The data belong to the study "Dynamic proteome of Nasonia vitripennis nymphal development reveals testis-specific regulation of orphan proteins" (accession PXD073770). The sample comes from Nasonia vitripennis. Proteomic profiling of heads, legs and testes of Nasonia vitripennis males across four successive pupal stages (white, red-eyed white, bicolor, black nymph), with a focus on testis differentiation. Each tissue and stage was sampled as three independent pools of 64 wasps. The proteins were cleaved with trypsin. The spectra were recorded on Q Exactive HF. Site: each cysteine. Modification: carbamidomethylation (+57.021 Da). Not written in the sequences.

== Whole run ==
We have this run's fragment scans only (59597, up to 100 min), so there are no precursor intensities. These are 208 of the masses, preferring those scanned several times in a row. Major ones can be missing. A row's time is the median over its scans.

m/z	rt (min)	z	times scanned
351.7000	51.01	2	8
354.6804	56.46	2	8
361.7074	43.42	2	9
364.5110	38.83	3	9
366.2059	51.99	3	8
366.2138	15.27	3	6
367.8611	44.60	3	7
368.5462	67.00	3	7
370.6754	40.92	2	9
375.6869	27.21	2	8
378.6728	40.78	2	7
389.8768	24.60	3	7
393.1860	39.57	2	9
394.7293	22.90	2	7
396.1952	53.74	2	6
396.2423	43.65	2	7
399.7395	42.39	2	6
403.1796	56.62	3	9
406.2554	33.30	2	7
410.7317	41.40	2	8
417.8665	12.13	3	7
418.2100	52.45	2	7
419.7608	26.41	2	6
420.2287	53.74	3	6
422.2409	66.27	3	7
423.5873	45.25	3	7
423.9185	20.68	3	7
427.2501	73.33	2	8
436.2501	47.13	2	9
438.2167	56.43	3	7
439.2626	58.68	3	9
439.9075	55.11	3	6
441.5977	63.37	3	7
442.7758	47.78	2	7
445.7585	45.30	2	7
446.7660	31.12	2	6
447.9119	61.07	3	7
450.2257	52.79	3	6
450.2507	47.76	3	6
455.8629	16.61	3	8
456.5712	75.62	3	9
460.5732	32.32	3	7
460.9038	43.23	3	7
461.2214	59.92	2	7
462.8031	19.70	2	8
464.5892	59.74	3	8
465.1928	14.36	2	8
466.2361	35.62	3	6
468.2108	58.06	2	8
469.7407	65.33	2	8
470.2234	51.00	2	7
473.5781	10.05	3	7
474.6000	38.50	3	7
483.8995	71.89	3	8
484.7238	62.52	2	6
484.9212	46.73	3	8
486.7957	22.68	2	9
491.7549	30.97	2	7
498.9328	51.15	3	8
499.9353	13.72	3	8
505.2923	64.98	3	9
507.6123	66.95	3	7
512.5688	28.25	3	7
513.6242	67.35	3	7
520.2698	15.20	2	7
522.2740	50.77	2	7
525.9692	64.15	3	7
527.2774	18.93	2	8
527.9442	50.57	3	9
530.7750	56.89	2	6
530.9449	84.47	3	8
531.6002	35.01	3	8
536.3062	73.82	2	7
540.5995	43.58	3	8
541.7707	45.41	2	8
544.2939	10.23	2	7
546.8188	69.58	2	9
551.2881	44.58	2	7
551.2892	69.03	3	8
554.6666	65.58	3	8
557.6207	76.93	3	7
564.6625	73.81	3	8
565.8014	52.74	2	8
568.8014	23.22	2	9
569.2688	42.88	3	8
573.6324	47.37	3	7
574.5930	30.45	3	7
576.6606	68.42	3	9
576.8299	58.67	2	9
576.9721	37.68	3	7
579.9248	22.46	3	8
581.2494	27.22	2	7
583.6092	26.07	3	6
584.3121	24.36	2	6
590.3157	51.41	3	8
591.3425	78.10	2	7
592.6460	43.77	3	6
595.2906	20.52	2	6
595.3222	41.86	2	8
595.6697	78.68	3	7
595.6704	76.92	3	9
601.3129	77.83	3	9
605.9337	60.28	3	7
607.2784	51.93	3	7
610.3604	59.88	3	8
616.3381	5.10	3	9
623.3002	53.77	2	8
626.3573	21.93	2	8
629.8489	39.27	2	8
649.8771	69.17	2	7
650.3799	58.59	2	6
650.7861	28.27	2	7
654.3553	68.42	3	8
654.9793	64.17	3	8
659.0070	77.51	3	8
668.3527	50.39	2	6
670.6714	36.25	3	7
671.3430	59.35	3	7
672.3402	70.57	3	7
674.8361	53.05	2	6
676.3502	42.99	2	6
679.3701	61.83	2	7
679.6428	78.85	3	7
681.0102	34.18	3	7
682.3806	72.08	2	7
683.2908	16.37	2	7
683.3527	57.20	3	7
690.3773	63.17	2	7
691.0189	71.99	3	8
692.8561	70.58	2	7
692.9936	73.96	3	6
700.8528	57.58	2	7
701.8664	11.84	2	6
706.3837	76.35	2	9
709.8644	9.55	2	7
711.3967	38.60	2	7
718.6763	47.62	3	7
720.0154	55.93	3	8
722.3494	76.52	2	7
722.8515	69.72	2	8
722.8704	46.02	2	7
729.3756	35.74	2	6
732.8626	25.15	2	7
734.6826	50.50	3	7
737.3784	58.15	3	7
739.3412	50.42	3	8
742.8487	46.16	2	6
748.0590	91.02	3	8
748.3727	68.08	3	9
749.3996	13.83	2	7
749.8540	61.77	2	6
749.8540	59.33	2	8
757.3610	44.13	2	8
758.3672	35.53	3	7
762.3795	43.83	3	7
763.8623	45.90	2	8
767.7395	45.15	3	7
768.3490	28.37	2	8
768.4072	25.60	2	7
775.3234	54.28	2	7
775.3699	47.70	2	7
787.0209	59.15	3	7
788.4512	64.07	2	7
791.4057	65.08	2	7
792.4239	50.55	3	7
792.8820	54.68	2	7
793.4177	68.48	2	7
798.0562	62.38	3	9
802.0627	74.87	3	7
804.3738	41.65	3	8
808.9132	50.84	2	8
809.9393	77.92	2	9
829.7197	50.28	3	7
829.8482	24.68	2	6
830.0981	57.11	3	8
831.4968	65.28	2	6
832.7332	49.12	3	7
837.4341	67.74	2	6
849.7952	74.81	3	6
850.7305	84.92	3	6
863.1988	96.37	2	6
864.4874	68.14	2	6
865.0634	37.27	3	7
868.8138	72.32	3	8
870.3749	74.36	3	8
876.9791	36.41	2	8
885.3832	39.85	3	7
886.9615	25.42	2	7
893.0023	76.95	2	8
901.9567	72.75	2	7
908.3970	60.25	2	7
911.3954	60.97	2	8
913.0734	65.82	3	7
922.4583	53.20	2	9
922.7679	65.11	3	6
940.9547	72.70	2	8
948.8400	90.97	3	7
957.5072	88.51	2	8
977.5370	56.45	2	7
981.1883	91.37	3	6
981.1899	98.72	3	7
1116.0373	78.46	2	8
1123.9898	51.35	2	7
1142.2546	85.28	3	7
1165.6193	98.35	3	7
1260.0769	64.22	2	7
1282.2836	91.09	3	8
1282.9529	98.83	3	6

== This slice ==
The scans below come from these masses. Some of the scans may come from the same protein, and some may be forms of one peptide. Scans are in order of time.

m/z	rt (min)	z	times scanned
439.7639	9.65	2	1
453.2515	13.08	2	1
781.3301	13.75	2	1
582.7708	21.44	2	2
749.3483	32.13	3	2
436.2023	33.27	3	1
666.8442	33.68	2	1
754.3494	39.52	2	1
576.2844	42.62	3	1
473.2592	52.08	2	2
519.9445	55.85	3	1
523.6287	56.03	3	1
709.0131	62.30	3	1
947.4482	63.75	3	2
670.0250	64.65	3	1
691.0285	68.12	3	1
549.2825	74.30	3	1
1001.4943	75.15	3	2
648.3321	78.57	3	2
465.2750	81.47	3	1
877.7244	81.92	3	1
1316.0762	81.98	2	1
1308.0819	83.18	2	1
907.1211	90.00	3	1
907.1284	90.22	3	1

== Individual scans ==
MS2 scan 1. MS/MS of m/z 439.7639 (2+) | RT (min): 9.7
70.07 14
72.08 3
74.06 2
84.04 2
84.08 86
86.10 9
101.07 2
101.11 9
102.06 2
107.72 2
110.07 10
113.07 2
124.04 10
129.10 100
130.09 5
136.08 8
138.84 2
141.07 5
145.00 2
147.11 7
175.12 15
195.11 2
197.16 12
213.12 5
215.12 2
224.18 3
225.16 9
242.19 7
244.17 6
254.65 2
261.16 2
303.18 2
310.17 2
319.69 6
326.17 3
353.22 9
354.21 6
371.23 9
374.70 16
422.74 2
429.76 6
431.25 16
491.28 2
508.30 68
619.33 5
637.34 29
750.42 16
Proposed sequence: KLEPHVR
Posterior probability: 99%
Protein: E1 ubiquitin-activating enzyme (A0A7M7T829)
Peak annotations: 70.07: Imm-P; 72.08: Imm-V; 84.04: Imm-E-H2O; 84.08: Imm-K-NH3; 86.10: Imm-L/I; 101.11: a1; 102.06: Imm-E; 110.07: Imm-H; 175.12: y1; 224.18: b2-H2O; 225.16: b2-NH3; 242.19: b2; 254.65: y4 2+; 303.18: b5 2+; 310.17: y5-H2O 2+; 353.22: b3-H2O; 354.21: b3-NH3; 371.23: b3; 431.25: parent-NH3 2+; 491.28: y4-NH3; 508.30: y4; 619.33: y5-H2O; 637.34: y5; 750.42: y6

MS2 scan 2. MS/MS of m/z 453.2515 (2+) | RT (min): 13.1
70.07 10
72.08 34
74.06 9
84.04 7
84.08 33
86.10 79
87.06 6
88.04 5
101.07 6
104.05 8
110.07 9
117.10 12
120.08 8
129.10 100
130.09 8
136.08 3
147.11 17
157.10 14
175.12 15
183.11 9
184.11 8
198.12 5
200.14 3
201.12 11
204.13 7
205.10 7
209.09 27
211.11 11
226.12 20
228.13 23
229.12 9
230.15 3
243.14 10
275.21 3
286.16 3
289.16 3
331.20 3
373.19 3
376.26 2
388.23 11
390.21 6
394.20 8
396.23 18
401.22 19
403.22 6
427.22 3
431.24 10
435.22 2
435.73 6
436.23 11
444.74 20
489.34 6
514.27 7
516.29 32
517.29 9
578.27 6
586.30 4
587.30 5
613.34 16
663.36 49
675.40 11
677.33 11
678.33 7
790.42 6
Proposed sequence: NKFQVNR
Posterior probability: 99%
Protein: tRNA (cytosine(34)-C(5))-methyltransferase (A0A7M7Q6Y7)
Peak annotations: 72.08: Imm-V; 84.04: Imm-Q-NH3; 84.08: Imm-K-NH3; 87.06: a1; 101.07: Imm-Q; 120.08: Imm-F; 175.12: y1; 226.12: b2-NH3; 243.14: b2; 289.16: y2; 373.19: b3-NH3; 388.23: y3; 390.21: b3; 396.23: y6 2+; 444.74: parent-NH3 2+; 516.29: y4; 663.36: y5

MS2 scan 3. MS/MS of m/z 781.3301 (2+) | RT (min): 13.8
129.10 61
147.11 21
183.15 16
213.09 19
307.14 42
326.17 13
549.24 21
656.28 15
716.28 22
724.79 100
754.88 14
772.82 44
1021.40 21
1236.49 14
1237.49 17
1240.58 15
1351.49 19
Proposed sequence: LPDSQDNQDNQCK
Posterior probability: 99%
Protein: tRNA (cytosine(34)-C(5))-methyltransferase (A0A7M7Q6Y7)
Peak annotations: 129.10: y1-H2O; 147.11: y1; 183.15: a2; 213.09: internal PD; 307.14: y2; 326.17: b3; 549.24: y4; 716.28: y12-NH3 2+; 724.79: y12 2+; 772.82: parent-NH3 2+; 1021.40: y8; 1236.49: y10; 1237.49: y10 iso1

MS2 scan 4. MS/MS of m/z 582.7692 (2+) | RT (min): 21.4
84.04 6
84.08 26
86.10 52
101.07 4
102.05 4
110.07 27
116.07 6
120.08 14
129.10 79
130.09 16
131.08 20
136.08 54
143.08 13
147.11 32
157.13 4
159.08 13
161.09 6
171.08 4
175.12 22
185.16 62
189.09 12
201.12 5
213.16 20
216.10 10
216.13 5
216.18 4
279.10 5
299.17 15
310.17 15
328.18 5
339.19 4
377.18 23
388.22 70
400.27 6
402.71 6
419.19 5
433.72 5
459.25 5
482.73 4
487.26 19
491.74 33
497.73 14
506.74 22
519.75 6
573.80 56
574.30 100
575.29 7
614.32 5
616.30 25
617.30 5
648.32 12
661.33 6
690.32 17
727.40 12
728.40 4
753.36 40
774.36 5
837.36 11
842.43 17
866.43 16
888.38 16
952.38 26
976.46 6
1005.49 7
Proposed sequence: VLDM[Oxidation]CAAPGSK
Posterior probability: 90%
Protein: tRNA (cytosine(34)-C(5))-methyltransferase (A0A7M7Q6Y7)
Peak annotations: 84.08: Imm-K-NH3; 86.10: Imm-L/I; 129.10: y1-H2O; 130.09: y1-NH3; 147.11: y1; 185.16: a2; 213.16: b2; 216.13: y2-H2O; 310.17: b3-H2O; 328.18: b3; 388.22: y4; 419.19: y8 2+; 459.25: y5; 690.32: y7; 837.36: y8; 888.38: y9-CH4SO; 952.38: y9

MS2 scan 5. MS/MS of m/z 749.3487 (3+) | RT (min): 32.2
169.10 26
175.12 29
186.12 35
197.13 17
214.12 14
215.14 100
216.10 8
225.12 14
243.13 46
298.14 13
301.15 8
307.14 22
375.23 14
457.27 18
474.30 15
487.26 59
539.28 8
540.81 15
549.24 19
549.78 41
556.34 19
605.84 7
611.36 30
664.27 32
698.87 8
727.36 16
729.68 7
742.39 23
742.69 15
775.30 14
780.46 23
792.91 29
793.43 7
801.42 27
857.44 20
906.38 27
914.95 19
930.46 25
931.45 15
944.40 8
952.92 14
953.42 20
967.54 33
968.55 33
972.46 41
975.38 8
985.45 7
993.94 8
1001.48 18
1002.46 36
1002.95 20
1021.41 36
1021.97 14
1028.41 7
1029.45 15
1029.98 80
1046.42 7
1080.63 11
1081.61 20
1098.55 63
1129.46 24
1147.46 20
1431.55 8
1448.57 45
Against scan 3, this peptide measures about 684.38 Da heavier. The peaks in common include scan 3's y2, y4 and y8.
Proposed sequence: EIVNTKLPDSQDNQDNQCK
Posterior probability: 90%
Protein: tRNA (cytosine(34)-C(5))-methyltransferase (A0A7M7Q6Y7)
Peak annotations: 215.14: a2; 225.12: b2-H2O; 243.13: b2; 307.14: y2; 457.27: internal NTKL; 539.28: b5-H2O; 549.24: y4; 664.27: y5; 775.30: y6-NH3; 780.46: b7-H2O; 906.38: y7; 944.40: y16-NH3 2+; 952.92: y16 2+; 953.42: y16 2+ iso1; 993.94: y17-NH3 2+; 1002.46: y17 2+; 1021.41: y8; 1431.55: y12-NH3; 1448.57: y12
Probable co-eluting peptide: GKDDDETSWELGGNKHVTVR (3+, m/z 748.36): 175.12: y1; 186.12: b2; 301.15: b3; 375.23: y3; 474.30: y4; 611.36: y5; 967.54: y9; 1080.63: y10

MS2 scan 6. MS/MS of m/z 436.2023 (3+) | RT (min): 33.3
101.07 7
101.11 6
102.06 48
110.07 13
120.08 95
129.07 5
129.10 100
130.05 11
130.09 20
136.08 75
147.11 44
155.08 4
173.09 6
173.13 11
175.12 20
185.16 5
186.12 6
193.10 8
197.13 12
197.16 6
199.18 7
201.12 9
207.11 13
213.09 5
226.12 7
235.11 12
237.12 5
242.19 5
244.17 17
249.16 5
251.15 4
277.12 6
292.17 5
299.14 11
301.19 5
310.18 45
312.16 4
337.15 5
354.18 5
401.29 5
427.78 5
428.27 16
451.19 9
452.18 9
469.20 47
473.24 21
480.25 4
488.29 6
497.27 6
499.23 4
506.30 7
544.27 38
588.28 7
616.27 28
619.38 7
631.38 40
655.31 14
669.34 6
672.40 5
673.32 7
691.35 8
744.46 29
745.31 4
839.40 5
Proposed sequence: ENKDFEAYYK
Posterior probability: 99%
Protein: tRNA (cytosine(34)-C(5))-methyltransferase (A0A7M7Q6Y7)
Peak annotations: 101.11: Imm-K; 102.06: a1; 120.08: Imm-F; 129.10: y1-H2O; 130.09: y1-NH3; 136.08: Imm-Y; 147.11: y1; 235.11: b4-H2O 2+; 237.12: y3 2+; 292.17: y2-H2O; 310.18: y2; 354.18: b3-H2O; 469.20: b4-H2O; 473.24: y3; 544.27: y4; 616.27: b5-H2O; 655.31: y5-H2O; 673.32: y5; 745.31: b6-H2O

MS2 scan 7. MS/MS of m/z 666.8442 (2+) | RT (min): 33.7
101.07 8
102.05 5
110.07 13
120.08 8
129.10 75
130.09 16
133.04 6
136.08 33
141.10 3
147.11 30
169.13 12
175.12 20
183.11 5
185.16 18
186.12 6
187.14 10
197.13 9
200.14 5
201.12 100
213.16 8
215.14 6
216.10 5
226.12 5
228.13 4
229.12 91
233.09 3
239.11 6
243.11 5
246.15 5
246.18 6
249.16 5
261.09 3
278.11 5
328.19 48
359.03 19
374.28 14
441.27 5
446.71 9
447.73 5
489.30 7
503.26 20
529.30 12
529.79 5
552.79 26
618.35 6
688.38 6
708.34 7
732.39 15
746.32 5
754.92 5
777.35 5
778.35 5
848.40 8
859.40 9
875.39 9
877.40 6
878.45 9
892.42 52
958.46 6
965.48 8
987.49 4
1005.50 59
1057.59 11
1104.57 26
Proposed sequence: DIVLCNEDKVK
Posterior probability: 99%
Protein: tRNA (cytosine(34)-C(5))-methyltransferase (A0A7M7Q6Y7)
Peak annotations: 102.05: Imm-E; 129.10: y1-H2O; 130.09: y1-NH3; 133.04: Imm-C(cam); 147.11: y1; 185.16: internal IV-CO; 201.12: a2; 213.16: internal IV; 229.12: b2; 246.18: y2; 328.19: b3; 374.28: y3; 441.27: b4; 446.71: y7 2+; 489.30: y4; 503.26: y8 2+; 552.79: y9 2+; 732.39: y6; 875.39: y7-NH3; 892.42: y7; 987.49: y8-H2O; 1005.50: y8; 1104.57: y9

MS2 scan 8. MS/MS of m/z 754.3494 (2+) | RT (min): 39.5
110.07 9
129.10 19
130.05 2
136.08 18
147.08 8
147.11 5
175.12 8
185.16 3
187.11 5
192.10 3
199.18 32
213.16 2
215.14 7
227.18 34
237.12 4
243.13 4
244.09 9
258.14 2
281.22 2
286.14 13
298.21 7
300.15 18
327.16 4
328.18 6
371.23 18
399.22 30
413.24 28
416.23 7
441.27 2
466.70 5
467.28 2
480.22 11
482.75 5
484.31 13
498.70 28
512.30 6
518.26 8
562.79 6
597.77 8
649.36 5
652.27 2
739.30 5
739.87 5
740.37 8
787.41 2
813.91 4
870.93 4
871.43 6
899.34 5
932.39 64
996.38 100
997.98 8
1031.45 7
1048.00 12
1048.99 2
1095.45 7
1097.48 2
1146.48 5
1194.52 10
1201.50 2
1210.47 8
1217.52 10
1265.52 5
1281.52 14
Proposed sequence: ILADVPCSGDGTM[Oxidation]R
Posterior probability: 99%
Protein: tRNA (cytosine(34)-C(5))-methyltransferase (A0A7M7Q6Y7)
Peak annotations: 175.12: y1; 199.18: a2; 227.18: b2; 286.14: internal ADV; 298.21: b3; 300.15: internal LAD; 399.22: internal LADV; 413.24: b4; 416.23: y4-CH4SO; 466.70: y9-CH4SO 2+; 480.22: y4; 484.31: a5; 498.70: y9 2+; 512.30: b5; 652.27: y6; 739.30: y7; 899.34: y8; 932.39: y9-CH4SO; 996.38: y9; 1031.45: y10-CH4SO; 1095.45: y10; 1146.48: y11-CH4SO; 1210.47: y11; 1217.52: y12-CH4SO; 1281.52: y12

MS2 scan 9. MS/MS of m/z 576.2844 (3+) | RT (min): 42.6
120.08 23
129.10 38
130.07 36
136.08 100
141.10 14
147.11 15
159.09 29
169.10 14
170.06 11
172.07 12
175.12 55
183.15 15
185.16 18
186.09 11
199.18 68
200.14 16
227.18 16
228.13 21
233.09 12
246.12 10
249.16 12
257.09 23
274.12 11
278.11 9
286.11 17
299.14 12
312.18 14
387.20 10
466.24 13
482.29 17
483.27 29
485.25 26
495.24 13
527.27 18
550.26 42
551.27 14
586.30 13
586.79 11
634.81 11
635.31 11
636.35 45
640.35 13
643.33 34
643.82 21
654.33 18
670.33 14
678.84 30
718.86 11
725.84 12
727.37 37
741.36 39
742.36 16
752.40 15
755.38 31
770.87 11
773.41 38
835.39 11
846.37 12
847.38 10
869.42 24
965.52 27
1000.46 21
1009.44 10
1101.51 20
Proposed sequence: WSPANGNNLHGIQYR
Posterior probability: 99%
Protein: tRNA (cytosine(34)-C(5))-methyltransferase (A0A7M7Q6Y7)
Peak annotations: 136.08: Imm-Y; 159.09: Imm-W; 175.12: y1; 246.12: a2; 274.12: b2; 286.11: internal NGN; 387.20: y6 2+; 466.24: y3; 485.25: y13 3+; 586.30: y10 2+; 634.81: y11-NH3 2+; 635.31: y11-NH3 2+ iso1; 636.35: y5; 643.33: y11 2+; 670.33: y12-NH3 2+; 678.84: y12 2+; 718.86: y13-NH3 2+; 727.37: y13 2+; 770.87: y14 2+; 773.41: y6
Probable co-eluting peptide: LINGNLTMQSGDGIHR (3+, m/z 575.96): 227.18: b2; 312.18: y2; 482.29: y4; 654.33: y6; 741.36: y7; 869.42: y8; 1000.46: y9; 1101.51: y10

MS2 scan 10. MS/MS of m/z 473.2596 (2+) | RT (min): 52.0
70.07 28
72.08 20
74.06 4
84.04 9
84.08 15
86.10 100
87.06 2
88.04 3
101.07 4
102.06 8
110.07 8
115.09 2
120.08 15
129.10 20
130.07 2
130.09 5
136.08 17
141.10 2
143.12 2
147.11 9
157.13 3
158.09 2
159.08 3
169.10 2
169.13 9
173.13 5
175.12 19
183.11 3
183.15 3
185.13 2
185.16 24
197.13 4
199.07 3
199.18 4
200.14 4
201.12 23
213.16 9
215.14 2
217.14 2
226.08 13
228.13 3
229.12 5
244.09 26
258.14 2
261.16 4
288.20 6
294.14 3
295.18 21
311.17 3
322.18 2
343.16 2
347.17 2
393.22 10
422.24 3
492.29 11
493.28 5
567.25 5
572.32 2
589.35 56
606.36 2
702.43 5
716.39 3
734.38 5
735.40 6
Proposed sequence: ENLPVAFR
Posterior probability: 99%
Protein: tRNA (cytosine(34)-C(5))-methyltransferase (A0A7M7Q6Y7)
Peak annotations: 70.07: Imm-P; 72.08: Imm-V; 84.04: Imm-E-H2O; 86.10: Imm-L/I; 87.06: Imm-N; 102.06: a1; 120.08: Imm-F; 158.09: y1-NH3; 169.13: internal PV-CO; 175.12: y1; 197.13: internal PV; 200.14: internal NL-CO; 226.08: b2-H2O; 228.13: internal NL; 244.09: b2; 295.18: y5 2+; 322.18: y2; 393.22: y3; 492.29: y4; 572.32: y5-NH3; 589.35: y5; 702.43: y6

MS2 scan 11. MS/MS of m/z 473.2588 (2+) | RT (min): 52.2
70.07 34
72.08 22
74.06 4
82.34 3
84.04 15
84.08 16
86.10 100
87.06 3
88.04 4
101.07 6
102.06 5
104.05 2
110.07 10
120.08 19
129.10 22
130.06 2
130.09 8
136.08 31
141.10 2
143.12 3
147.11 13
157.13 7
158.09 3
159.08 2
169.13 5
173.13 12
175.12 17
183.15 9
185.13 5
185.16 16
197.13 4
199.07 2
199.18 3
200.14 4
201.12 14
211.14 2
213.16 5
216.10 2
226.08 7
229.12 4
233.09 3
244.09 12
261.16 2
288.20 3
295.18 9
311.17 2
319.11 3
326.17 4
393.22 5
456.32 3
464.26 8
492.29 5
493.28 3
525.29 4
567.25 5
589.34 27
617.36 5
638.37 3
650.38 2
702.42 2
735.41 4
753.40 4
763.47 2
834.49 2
Same precursor as scan 10 and at about the same time. Shared peaks include scan 10's b2, y1, y3, y4, y5, y5 2+ and y6.
Proposed sequence: ENLPVAFR
Posterior probability: 90%
Protein: tRNA (cytosine(34)-C(5))-methyltransferase (A0A7M7Q6Y7)
Peak annotations: 70.07: Imm-P; 72.08: Imm-V; 84.04: Imm-E-H2O; 86.10: Imm-L/I; 87.06: Imm-N; 102.06: a1; 120.08: Imm-F; 158.09: y1-NH3; 169.13: internal PV-CO; 175.12: y1; 183.15: internal LP-CO; 197.13: internal PV; 211.14: internal LP; 216.10: a2; 226.08: b2-H2O; 244.09: b2; 295.18: y5 2+; 393.22: y3; 492.29: y4; 589.34: y5; 702.42: y6; 753.40: b7-H2O

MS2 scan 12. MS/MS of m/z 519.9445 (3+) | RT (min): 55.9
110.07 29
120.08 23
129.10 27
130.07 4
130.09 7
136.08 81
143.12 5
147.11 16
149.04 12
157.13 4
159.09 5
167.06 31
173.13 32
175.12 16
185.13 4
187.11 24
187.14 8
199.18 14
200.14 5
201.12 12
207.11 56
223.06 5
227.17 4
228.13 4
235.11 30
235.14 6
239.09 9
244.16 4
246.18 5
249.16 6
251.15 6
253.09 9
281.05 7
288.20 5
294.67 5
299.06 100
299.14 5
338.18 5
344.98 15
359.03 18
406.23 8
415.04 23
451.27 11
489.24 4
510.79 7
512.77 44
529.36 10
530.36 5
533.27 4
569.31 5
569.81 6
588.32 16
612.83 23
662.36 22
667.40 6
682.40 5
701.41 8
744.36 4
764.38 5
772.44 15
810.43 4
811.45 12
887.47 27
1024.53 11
Proposed sequence: AYVSIHDAIHYLR
Posterior probability: 99%
Protein: tRNA (cytosine(34)-C(5))-methyltransferase (A0A7M7Q6Y7)
Peak annotations: 110.07: Imm-H; 136.08: Imm-Y; 157.13: internal AI-CO; 173.13: internal SI-CO; 175.12: y1; 185.13: internal AI; 187.11: internal VS; 201.12: internal SI; 207.11: a2; 235.11: b2; 251.15: internal IH; 253.09: internal HD; 288.20: y2; 294.67: y4 2+; 338.18: internal SIH; 451.27: y3; 512.77: y8 2+; 569.31: y9 2+; 569.81: y9 2+ iso1; 588.32: y4; 612.83: y10 2+; 662.36: y11 2+; 701.41: y5; 772.44: y6; 887.47: y7; 1024.53: y8

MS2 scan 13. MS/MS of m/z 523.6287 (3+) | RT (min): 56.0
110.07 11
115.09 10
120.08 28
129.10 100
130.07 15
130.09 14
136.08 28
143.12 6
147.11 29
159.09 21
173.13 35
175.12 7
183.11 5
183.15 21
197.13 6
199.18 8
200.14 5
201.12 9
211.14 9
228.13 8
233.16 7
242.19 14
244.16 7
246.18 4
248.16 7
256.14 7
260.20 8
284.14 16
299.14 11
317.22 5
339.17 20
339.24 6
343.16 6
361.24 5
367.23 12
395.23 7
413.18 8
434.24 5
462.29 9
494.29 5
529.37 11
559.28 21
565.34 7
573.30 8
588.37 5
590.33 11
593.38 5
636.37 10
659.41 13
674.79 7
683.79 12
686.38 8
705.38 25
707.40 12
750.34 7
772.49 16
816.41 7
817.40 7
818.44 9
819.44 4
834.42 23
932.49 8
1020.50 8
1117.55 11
Proposed sequence: LKPLPWENETTLK
Posterior probability: 99%
Protein: tRNA (cytosine(34)-C(5))-methyltransferase (A0A7M7Q6Y7)
Peak annotations: 129.10: y1-H2O; 130.09: y1-NH3; 147.11: y1; 159.09: Imm-W; 242.19: b2; 260.20: y2; 339.24: b3; 361.24: y3; 413.18: internal PWE; 462.29: y4; 559.28: y9 2+; 705.38: y6; 816.41: y7-H2O; 817.40: y7-NH3; 834.42: y7; 1020.50: y8; 1117.55: y9
Probable co-eluting peptide: SKTQQILLATQLVK (3+, m/z 524.32): 246.18: y2; 588.37: y5; 659.41: y6; 686.38: b6; 772.49: y7

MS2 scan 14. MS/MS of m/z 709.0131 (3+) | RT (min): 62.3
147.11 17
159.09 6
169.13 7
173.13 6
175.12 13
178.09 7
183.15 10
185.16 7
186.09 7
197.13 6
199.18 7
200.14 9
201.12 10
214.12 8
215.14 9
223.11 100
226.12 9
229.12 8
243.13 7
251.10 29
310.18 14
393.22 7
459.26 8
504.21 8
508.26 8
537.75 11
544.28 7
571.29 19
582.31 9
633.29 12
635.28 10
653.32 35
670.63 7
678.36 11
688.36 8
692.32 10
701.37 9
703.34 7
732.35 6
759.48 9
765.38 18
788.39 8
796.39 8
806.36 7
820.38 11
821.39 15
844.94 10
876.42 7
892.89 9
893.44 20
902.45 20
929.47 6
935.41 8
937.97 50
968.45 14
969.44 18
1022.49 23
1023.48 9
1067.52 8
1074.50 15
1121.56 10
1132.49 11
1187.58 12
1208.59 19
Compared with scan 6, the neutral mass is about 818.43 Da heavier. Shared peaks include that scan's y1, y2 and y4.
Proposed sequence: SYADIIRENKDFEAYYK
Posterior probability: 99%
Protein: tRNA (cytosine(34)-C(5))-methyltransferase (A0A7M7Q6Y7)
Peak annotations: 147.11: y1; 201.12: internal DI-CO; 223.11: a2; 229.12: internal DI; 251.10: b2; 310.18: y2; 544.28: y4; 653.32: b11 2+; 703.34: parent-NH3 3+; 788.39: y12 2+; 820.38: y6; 844.94: y13 2+; 893.44: y14-H2O 2+; 902.45: y14 2+; 935.41: y7; 937.97: y15 2+

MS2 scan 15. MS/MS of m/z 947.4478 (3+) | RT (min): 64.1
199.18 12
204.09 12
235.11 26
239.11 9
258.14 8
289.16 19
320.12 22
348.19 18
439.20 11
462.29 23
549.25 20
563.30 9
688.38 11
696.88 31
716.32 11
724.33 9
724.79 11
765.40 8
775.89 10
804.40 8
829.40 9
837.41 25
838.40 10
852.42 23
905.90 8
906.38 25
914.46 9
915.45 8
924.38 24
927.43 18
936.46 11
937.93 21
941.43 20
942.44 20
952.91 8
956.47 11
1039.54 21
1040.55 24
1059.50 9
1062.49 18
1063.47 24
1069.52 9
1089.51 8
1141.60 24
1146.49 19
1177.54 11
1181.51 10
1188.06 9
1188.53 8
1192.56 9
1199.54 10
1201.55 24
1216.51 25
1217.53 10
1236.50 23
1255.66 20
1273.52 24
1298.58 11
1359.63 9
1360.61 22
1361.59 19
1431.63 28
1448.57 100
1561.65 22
Relative to scan 5, this peptide measures about 594.30 Da heavier. The peaks in common include that scan's y4, y7, y12 and y16 2+. Shifted by that mass: that scan's b2 to 837.41 (b7 here).
Proposed sequence: GDFFKEIVNTKLPDSQDNQDNQCK
Posterior probability: 90%
Protein: tRNA (cytosine(34)-C(5))-methyltransferase (A0A7M7Q6Y7)
Peak annotations: 320.12: b3; 549.25: y4; 688.38: b12-NH3 2+; 696.88: b12 2+; 724.33: b6; 724.79: y12 2+; 837.41: b7; 906.38: y7; 941.43: parent-H2O 3+; 952.91: y16 2+; 1236.50: y10; 1448.57: y12; 1561.65: y13

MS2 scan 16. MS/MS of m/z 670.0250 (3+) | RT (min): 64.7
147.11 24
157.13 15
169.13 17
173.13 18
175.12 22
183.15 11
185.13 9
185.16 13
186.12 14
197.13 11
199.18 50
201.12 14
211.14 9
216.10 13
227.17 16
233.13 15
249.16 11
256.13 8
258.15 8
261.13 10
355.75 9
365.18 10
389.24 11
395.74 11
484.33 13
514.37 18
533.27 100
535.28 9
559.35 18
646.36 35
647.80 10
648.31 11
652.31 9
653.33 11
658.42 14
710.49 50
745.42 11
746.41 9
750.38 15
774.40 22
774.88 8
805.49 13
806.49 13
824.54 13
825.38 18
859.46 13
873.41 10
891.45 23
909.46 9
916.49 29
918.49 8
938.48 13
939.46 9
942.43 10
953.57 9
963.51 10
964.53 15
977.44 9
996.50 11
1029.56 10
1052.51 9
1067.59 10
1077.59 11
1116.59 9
Proposed sequence: ILPHHQDTGGFFVAVLEK
Posterior probability: 90%
Protein: tRNA (cytosine(34)-C(5))-methyltransferase (A0A7M7Q6Y7)
Peak annotations: 147.11: y1; 199.18: a2; 227.17: b2; 258.15: y2-H2O; 389.24: y3; 559.35: y5; 658.42: y6; 774.40: y14 2+; 805.49: y7; 806.49: y7 iso1; 891.45: y16 2+
Probable co-eluting peptide: KHEIMDAINENPVIIIR (3+, m/z 669.03): 175.12: y1; 514.37: y4; 710.49: y6; 824.54: y7; 938.48: b8; 1052.51: b9

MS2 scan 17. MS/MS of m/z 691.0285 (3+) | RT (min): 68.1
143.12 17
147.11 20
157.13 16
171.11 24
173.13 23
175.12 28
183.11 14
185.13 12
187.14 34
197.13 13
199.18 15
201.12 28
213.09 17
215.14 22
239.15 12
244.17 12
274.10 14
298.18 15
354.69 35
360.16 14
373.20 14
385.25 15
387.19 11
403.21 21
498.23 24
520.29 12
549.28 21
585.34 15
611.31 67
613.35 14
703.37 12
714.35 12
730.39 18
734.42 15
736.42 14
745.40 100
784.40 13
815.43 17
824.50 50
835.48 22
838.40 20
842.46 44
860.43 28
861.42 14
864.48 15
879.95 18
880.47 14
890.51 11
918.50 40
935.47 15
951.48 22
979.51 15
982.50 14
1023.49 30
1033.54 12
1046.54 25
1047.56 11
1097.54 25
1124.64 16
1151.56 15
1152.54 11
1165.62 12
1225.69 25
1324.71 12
Proposed sequence: LAQEGLNSIVHFIGECRK
Posterior probability: 60%
Runners-up: ISADPDFVSSNIPVKDLPR picked at isotope +1 (prob. 15%)
The evidence is split between these peptides.
Protein: tRNA (cytosine(34)-C(5))-methyltransferase (A0A7M7Q6Y7), if the peptide is right
Peak annotations (best match): 147.11: y1; 157.13: a2; 185.13: b2; 703.37: b13-NH3 2+; 730.39: y12 2+; 815.43: y14 2+; 879.95: y15 2+; 935.47: y16-NH3 2+; 979.51: y17 2+
Probable co-eluting peptide: ERPDLPPIQYDPVLCTR (3+, m/z 690.35): 175.12: y1; 498.23: b4; 611.31: b5; 745.40: y6; 860.43: y7; 1023.49: y8; 1151.56: y9

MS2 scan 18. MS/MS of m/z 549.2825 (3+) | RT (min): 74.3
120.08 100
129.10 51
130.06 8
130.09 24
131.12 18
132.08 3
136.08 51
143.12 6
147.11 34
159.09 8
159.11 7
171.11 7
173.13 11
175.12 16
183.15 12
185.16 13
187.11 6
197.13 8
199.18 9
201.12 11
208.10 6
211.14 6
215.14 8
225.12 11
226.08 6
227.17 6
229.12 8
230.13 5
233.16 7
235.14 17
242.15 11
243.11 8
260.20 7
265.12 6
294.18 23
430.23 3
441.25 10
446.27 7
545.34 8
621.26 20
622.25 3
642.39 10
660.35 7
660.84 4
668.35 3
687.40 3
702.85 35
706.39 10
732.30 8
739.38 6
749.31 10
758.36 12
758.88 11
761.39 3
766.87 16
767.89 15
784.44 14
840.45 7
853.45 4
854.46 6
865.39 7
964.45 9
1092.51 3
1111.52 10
Proposed sequence: LQGYREDPFVFFK
Posterior probability: 99%
Protein: tRNA (cytosine(34)-C(5))-methyltransferase (A0A7M7Q6Y7)
Peak annotations: 120.08: Imm-F; 129.10: y1-H2O; 130.09: y1-NH3; 136.08: Imm-Y; 147.11: y1; 225.12: b2-NH3; 242.15: b2; 294.18: y2; 441.25: y3; 702.85: y11 2+; 758.36: y12-NH3 2+; 766.87: y12 2+; 784.44: y6

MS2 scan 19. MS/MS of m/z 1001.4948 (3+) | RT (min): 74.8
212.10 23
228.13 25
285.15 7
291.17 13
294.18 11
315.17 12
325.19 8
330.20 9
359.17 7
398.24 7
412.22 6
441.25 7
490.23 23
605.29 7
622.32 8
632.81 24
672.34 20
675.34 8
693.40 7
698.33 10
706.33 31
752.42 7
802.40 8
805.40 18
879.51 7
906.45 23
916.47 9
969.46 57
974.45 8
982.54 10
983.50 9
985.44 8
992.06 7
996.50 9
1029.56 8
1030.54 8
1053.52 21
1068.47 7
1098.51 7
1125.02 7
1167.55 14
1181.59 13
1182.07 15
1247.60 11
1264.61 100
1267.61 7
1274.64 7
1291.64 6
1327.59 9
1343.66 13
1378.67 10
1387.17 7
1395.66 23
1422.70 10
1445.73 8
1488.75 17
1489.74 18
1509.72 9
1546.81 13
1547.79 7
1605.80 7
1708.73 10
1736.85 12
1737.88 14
Proposed sequence: LNSPNILITNHDSSVMPNFTVTQADGSK picked at isotope +2
Posterior probability: 99%
Protein: tRNA (cytosine(34)-C(5))-methyltransferase (A0A7M7Q6Y7)
Peak annotations: 212.10: internal PN; 228.13: b2; 291.17: y3; 315.17: b3; 325.19: internal PNI; 359.17: internal PNF; 412.22: b4; 605.29: y6; 622.32: b6-NH3; 632.81: y12 2+; 698.33: y13 2+; 706.33: y7; 752.42: b7; 805.40: y8; 906.45: y9; 1053.52: y10; 1125.02: y21 2+; 1167.55: y11; 1264.61: y12; 1343.66: y25 2+; 1378.67: y26-NH3 2+; 1387.17: y26 2+; 1395.66: y13; 1488.75: b14-H2O; 1605.80: b15; 1736.85: b16

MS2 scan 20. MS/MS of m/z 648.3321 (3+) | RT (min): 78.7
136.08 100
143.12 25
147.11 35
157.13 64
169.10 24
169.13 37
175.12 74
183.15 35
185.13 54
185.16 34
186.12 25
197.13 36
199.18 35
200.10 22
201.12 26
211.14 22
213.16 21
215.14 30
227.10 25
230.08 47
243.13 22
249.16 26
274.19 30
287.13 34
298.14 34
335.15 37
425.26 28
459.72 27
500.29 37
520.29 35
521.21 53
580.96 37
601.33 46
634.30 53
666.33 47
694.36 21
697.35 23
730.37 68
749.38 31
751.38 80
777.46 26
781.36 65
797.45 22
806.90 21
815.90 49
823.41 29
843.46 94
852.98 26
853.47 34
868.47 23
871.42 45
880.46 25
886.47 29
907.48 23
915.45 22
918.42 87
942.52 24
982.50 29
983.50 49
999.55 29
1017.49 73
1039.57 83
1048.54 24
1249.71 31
Proposed sequence: LAQEGLNSIVHFIGECR
Posterior probability: 99%
Protein: tRNA (cytosine(34)-C(5))-methyltransferase (A0A7M7Q6Y7)
Peak annotations: 157.13: a2; 175.12: y1; 185.13: b2; 335.15: y2; 459.72: y7 2+; 521.21: y4; 634.30: y5; 666.33: y11 2+; 751.38: y13 2+; 781.36: y6; 806.90: y14-H2O 2+; 815.90: y14 2+; 871.42: y15-NH3 2+; 915.45: y16 2+; 918.42: y7; 1017.49: y8

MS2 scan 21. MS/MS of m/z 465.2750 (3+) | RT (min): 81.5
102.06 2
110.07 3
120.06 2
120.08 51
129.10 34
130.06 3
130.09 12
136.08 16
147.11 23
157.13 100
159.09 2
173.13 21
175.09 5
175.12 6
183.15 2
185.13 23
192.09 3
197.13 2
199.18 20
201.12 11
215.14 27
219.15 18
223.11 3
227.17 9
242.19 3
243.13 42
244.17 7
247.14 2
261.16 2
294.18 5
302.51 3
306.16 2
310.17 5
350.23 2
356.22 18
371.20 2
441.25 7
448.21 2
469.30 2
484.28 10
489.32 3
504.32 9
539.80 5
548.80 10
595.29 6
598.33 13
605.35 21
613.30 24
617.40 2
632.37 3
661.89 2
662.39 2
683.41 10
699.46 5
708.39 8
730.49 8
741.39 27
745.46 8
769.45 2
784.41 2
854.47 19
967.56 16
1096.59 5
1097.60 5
Proposed sequence: ALLEIIKGDFFK
Posterior probability: 99%
Protein: tRNA (cytosine(34)-C(5))-methyltransferase (A0A7M7Q6Y7)
Peak annotations: 102.06: Imm-E; 120.08: Imm-F; 129.10: y1-H2O; 130.09: y1-NH3; 147.11: y1; 157.13: a2; 185.13: b2; 199.18: internal LL-CO; 215.14: internal LE-CO; 227.17: internal LL; 242.19: internal IK; 243.13: internal LE; 294.18: y2; 356.22: internal LLE; 371.20: y6 2+; 441.25: y3; 448.21: internal KGDF; 469.30: internal LLEI; 484.28: y8 2+; 539.80: y9-H2O 2+; 548.80: y9 2+; 595.29: y5-H2O; 605.35: y10 2+; 613.30: y5; 661.89: y11 2+; 662.39: y11 2+ iso1; 741.39: y6; 854.47: y7; 967.56: y8; 1096.59: y9; 1097.60: y9 iso1

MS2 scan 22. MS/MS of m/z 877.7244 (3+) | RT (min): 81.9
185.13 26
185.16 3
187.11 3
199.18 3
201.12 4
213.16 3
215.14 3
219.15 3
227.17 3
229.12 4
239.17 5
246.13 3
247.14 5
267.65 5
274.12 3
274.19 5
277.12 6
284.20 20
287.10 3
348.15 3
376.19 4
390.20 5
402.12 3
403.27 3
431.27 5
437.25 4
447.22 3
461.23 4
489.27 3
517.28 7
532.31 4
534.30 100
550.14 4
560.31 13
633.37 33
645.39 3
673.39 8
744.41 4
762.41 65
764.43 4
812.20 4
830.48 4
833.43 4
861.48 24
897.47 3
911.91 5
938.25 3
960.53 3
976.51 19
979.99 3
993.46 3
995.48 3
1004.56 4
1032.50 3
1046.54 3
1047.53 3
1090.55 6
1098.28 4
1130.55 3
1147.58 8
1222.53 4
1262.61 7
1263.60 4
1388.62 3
Proposed sequence: ALVFELCCNDM[Oxidation]DGNDVEVPYVR
Posterior probability: 99%
Protein: E1 ubiquitin-activating enzyme (A0A7M7T829)
Peak annotations: 185.13: b2; 185.16: internal LV-CO; 201.12: internal VE-CO; 213.16: internal LV; 219.15: internal VF-CO; 229.12: internal VE; 246.13: internal LC-CO; 247.14: internal VF; 267.65: y4 2+; 274.12: internal LC; 274.19: y2; 277.12: internal FE; 284.20: b3; 287.10: internal DGN; 376.19: internal VFE; 390.20: internal FEL; 402.12: internal DGND; 403.27: a4; 431.27: b4; 437.25: y3; 489.27: internal LVFE; 517.28: y4-NH3; 532.31: a5; 534.30: y4; 550.14: internal CCND; 560.31: b5; 633.37: y5; 673.39: b6; 744.41: y6-H2O; 762.41: y6; 833.43: b7; 861.48: y7; 976.51: y8; 993.46: b8; 1090.55: y9; 1130.55: y10-NH3; 1147.58: y10; 1222.53: b10; 1262.61: y11

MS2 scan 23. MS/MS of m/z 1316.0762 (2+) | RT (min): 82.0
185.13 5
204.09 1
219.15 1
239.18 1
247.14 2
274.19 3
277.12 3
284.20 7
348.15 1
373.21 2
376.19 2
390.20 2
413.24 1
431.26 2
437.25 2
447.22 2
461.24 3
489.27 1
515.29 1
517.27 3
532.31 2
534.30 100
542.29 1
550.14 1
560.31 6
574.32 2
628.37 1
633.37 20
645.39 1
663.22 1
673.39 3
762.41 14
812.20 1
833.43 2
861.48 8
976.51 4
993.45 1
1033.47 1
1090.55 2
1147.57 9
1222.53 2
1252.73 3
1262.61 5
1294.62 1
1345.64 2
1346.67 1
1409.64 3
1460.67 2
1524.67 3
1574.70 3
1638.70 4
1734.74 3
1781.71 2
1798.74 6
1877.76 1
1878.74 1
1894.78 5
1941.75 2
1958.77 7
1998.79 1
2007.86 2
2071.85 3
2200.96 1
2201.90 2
The same neutral mass as scan 22, in a different charge state and at about the same time. Shared peaks include that scan's y4, y5, y6, y7, y8, y9, y10 and y11.
Proposed sequence: ALVFELCCNDM[Oxidation]DGNDVEVPYVR
Posterior probability: 99%
Protein: E1 ubiquitin-activating enzyme (A0A7M7T829)
Peak annotations: 185.13: b2; 219.15: internal VF-CO; 247.14: internal VF; 274.19: y2; 277.12: internal FE; 284.20: b3; 376.19: internal VFE; 390.20: internal FEL; 431.26: b4; 437.25: y3; 489.27: internal LVFE; 517.27: y4-NH3; 532.31: a5; 534.30: y4; 542.29: b5-H2O; 550.14: internal CCND; 560.31: b5; 633.37: y5; 645.39: a6; 673.39: b6; 762.41: y6; 833.43: b7; 861.48: y7; 976.51: y8; 993.45: b8; 1090.55: y9; 1147.57: y10; 1222.53: b10; 1262.61: y11; 1345.64: y12-CH4SO; 1409.64: y12; 1460.67: y13-CH4SO; 1524.67: y13; 1574.70: y14-CH4SO; 1638.70: y14; 1734.74: y15-CH4SO; 1781.71: y15-NH3; 1798.74: y15; 1894.78: y16-CH4SO; 1941.75: y16-NH3; 1958.77: y16; 1998.79: b17; 2007.86: y17-CH4SO; 2071.85: y17

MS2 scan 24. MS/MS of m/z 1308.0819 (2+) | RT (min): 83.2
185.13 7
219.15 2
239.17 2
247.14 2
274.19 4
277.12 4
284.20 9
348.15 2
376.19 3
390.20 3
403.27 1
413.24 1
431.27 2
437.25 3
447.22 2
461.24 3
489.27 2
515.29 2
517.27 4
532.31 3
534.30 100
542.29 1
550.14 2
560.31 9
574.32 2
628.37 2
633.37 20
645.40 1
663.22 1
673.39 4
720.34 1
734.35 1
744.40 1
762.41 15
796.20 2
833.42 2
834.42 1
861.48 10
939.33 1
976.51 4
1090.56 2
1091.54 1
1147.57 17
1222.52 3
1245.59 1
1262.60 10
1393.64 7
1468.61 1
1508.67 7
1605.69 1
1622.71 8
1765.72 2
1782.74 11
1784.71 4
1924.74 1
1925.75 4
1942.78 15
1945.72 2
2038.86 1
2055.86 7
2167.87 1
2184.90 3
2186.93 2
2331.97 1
Relative to scan 23, this peptide measures about 15.99 Da lighter. The peaks in common include scan 23's y4, y5, y6, y7, y8, y9, y10 and y11. Moved by the same mass: scan 23's y12 to 1393.64, y13 to 1508.67, y14 to 1622.71, y15 to 1782.74, y16 to 1942.78.
Proposed sequence: ALVFELCCNDMDGNDVEVPYVR
Posterior probability: 99%
Protein: E1 ubiquitin-activating enzyme (A0A7M7T829)
Peak annotations: 185.13: b2; 219.15: internal VF-CO; 247.14: internal VF; 274.19: y2; 277.12: internal FE; 284.20: b3; 376.19: internal VFE; 390.20: internal FEL; 403.27: a4; 431.27: b4; 437.25: y3; 517.27: y4-NH3; 532.31: a5; 534.30: y4; 542.29: b5-H2O; 550.14: internal CCND; 560.31: b5; 633.37: y5; 645.40: a6; 673.39: b6; 744.40: y6-H2O; 762.41: y6; 833.42: b7; 861.48: y7; 976.51: y8; 1090.56: y9; 1147.57: y10; 1222.52: b10; 1262.60: y11; 1393.64: y12; 1508.67: y13; 1605.69: y14-NH3; 1622.71: y14; 1765.72: y15-NH3; 1782.74: y15; 1924.74: y16-H2O; 1925.75: y16-NH3; 1942.78: y16; 2038.86: y17-NH3; 2055.86: y17; 2167.87: y18-NH3; 2184.90: y18; 2331.97: y19

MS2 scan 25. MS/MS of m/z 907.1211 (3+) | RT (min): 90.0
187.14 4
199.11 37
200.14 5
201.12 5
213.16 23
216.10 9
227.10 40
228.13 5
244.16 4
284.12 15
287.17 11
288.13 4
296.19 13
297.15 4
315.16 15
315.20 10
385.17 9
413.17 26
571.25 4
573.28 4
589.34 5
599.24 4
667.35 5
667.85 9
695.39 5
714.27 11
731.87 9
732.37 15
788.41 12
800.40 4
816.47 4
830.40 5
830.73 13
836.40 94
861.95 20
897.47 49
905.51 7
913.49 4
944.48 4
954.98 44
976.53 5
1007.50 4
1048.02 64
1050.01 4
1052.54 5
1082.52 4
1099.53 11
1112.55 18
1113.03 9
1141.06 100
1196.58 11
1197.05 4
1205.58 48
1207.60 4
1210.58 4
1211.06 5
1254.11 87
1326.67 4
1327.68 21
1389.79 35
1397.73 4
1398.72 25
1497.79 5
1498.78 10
Proposed sequence: IVPEGEWDAFIETMRENLPVAFR
Posterior probability: 99%
Protein: tRNA (cytosine(34)-C(5))-methyltransferase (A0A7M7Q6Y7)
Peak annotations: 199.11: internal PE-CO; 200.14: internal NL-CO; 213.16: b2; 227.10: internal PE; 228.13: internal NL; 284.12: internal PEG; 413.17: internal PEGE; 589.34: y5; 667.35: y11 2+; 714.27: internal PEGEWD; 731.87: y12 2+; 732.37: y12 2+ iso1; 788.41: y13 2+; 816.47: y7; 836.40: y21 3+; 861.95: y14 2+; 897.47: y15 2+; 954.98: y16 2+; 1048.02: y17 2+; 1112.55: y18 2+; 1141.06: y19 2+; 1196.58: y20-H2O 2+; 1197.05: y20-NH3 2+; 1205.58: y20 2+; 1254.11: y21 2+

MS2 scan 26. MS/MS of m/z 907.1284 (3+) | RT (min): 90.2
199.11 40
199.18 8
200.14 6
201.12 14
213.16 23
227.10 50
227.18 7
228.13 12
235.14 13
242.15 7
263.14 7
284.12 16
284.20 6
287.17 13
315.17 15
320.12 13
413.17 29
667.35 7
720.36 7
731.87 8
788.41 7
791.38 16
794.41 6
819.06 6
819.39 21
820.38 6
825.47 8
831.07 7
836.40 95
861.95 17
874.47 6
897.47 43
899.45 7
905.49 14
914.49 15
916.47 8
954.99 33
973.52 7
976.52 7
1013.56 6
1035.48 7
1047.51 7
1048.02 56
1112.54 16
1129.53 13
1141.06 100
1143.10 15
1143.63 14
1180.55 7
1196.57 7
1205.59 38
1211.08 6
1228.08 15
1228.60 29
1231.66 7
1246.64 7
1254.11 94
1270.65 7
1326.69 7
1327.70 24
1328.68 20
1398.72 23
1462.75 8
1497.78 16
The same precursor as scan 25 and at about the same time. The peaks in common include scan 25's y15 2+, y16 2+, y17 2+, y18 2+, y19 2+, y20 2+, y21 2+ and y21 3+.
Proposed sequence: IVPEGEWDAFIETMRENLPVAFR
Posterior probability: 90%
Protein: tRNA (cytosine(34)-C(5))-methyltransferase (A0A7M7Q6Y7)
Peak annotations: 213.16: b2; 284.12: internal PEG; 413.17: internal PEGE; 667.35: y11 2+; 731.87: y12 2+; 788.41: y13 2+; 836.40: y21 3+; 861.95: y14 2+; 897.47: y15 2+; 954.99: y16 2+; 1048.02: y17 2+; 1112.54: y18 2+; 1141.06: y19 2+; 1196.57: y20-H2O 2+; 1205.59: y20 2+; 1254.11: y21 2+; 1462.75: y12

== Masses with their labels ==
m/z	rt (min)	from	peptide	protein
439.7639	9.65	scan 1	KLEPHVR	E1 ubiquitin-activating enzyme (A0A7M7T829)
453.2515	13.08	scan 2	NKFQVNR	tRNA (cytosine(34)-C(5))-methyltransferase (A0A7M7Q6Y7)
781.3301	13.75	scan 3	LPDSQDNQDNQCK	tRNA (cytosine(34)-C(5))-methyltransferase (A0A7M7Q6Y7)
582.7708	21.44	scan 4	VLDM[Oxidation]CAAPGSK	tRNA (cytosine(34)-C(5))-methyltransferase (A0A7M7Q6Y7)
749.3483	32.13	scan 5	EIVNTKLPDSQDNQDNQCK	tRNA (cytosine(34)-C(5))-methyltransferase (A0A7M7Q6Y7)
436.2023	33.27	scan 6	ENKDFEAYYK	tRNA (cytosine(34)-C(5))-methyltransferase (A0A7M7Q6Y7)
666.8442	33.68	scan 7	DIVLCNEDKVK	tRNA (cytosine(34)-C(5))-methyltransferase (A0A7M7Q6Y7)
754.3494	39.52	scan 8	ILADVPCSGDGTM[Oxidation]R	tRNA (cytosine(34)-C(5))-methyltransferase (A0A7M7Q6Y7)
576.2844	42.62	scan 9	WSPANGNNLHGIQYR	tRNA (cytosine(34)-C(5))-methyltransferase (A0A7M7Q6Y7)
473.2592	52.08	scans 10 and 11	ENLPVAFR	tRNA (cytosine(34)-C(5))-methyltransferase (A0A7M7Q6Y7)
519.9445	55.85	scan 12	AYVSIHDAIHYLR	tRNA (cytosine(34)-C(5))-methyltransferase (A0A7M7Q6Y7)
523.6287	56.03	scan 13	LKPLPWENETTLK	tRNA (cytosine(34)-C(5))-methyltransferase (A0A7M7Q6Y7)
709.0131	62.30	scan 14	SYADIIRENKDFEAYYK	tRNA (cytosine(34)-C(5))-methyltransferase (A0A7M7Q6Y7)
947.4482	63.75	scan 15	GDFFKEIVNTKLPDSQDNQDNQCK	tRNA (cytosine(34)-C(5))-methyltransferase (A0A7M7Q6Y7)
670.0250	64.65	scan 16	ILPHHQDTGGFFVAVLEK	tRNA (cytosine(34)-C(5))-methyltransferase (A0A7M7Q6Y7)
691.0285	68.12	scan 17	LAQEGLNSIVHFIGECRK (uncertain)	tRNA (cytosine(34)-C(5))-methyltransferase (A0A7M7Q6Y7), if the peptide is right
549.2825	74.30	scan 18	LQGYREDPFVFFK	tRNA (cytosine(34)-C(5))-methyltransferase (A0A7M7Q6Y7)
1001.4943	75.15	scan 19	LNSPNILITNHDSSVMPNFTVTQADGSK picked at isotope +2	tRNA (cytosine(34)-C(5))-methyltransferase (A0A7M7Q6Y7)
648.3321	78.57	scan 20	LAQEGLNSIVHFIGECR	tRNA (cytosine(34)-C(5))-methyltransferase (A0A7M7Q6Y7)
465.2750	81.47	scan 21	ALLEIIKGDFFK	tRNA (cytosine(34)-C(5))-methyltransferase (A0A7M7Q6Y7)
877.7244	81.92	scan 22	ALVFELCCNDM[Oxidation]DGNDVEVPYVR	E1 ubiquitin-activating enzyme (A0A7M7T829)
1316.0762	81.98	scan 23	ALVFELCCNDM[Oxidation]DGNDVEVPYVR	E1 ubiquitin-activating enzyme (A0A7M7T829)
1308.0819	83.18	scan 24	ALVFELCCNDMDGNDVEVPYVR	E1 ubiquitin-activating enzyme (A0A7M7T829)
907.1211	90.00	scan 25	IVPEGEWDAFIETMRENLPVAFR	tRNA (cytosine(34)-C(5))-methyltransferase (A0A7M7Q6Y7)
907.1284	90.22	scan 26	IVPEGEWDAFIETMRENLPVAFR	tRNA (cytosine(34)-C(5))-methyltransferase (A0A7M7Q6Y7)

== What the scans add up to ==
- Scans 1, 22, 23 and 24: 2 peptides of E1 ubiquitin-activating enzyme (A0A7M7T829). These scans cover residues 1018-1046 of its 1050 residues.
- Scans 2, 3, 4, 5, 6, 7, 8, 9, 10, 11, 12, 13, 14, 15, 16, 18, 19, 20, 21, 25 and 26: 19 peptides of tRNA (cytosine(34)-C(5))-methyltransferase (A0A7M7Q6Y7). These scans cover residues 34-50, 54-76, 86-116, 185-195, 236-263, 271-284, 293-307, 417-447, 491-503, 549-559, 582-598, 671-683 and 695-701 of its 737 residues. Scan 17 may belong here too.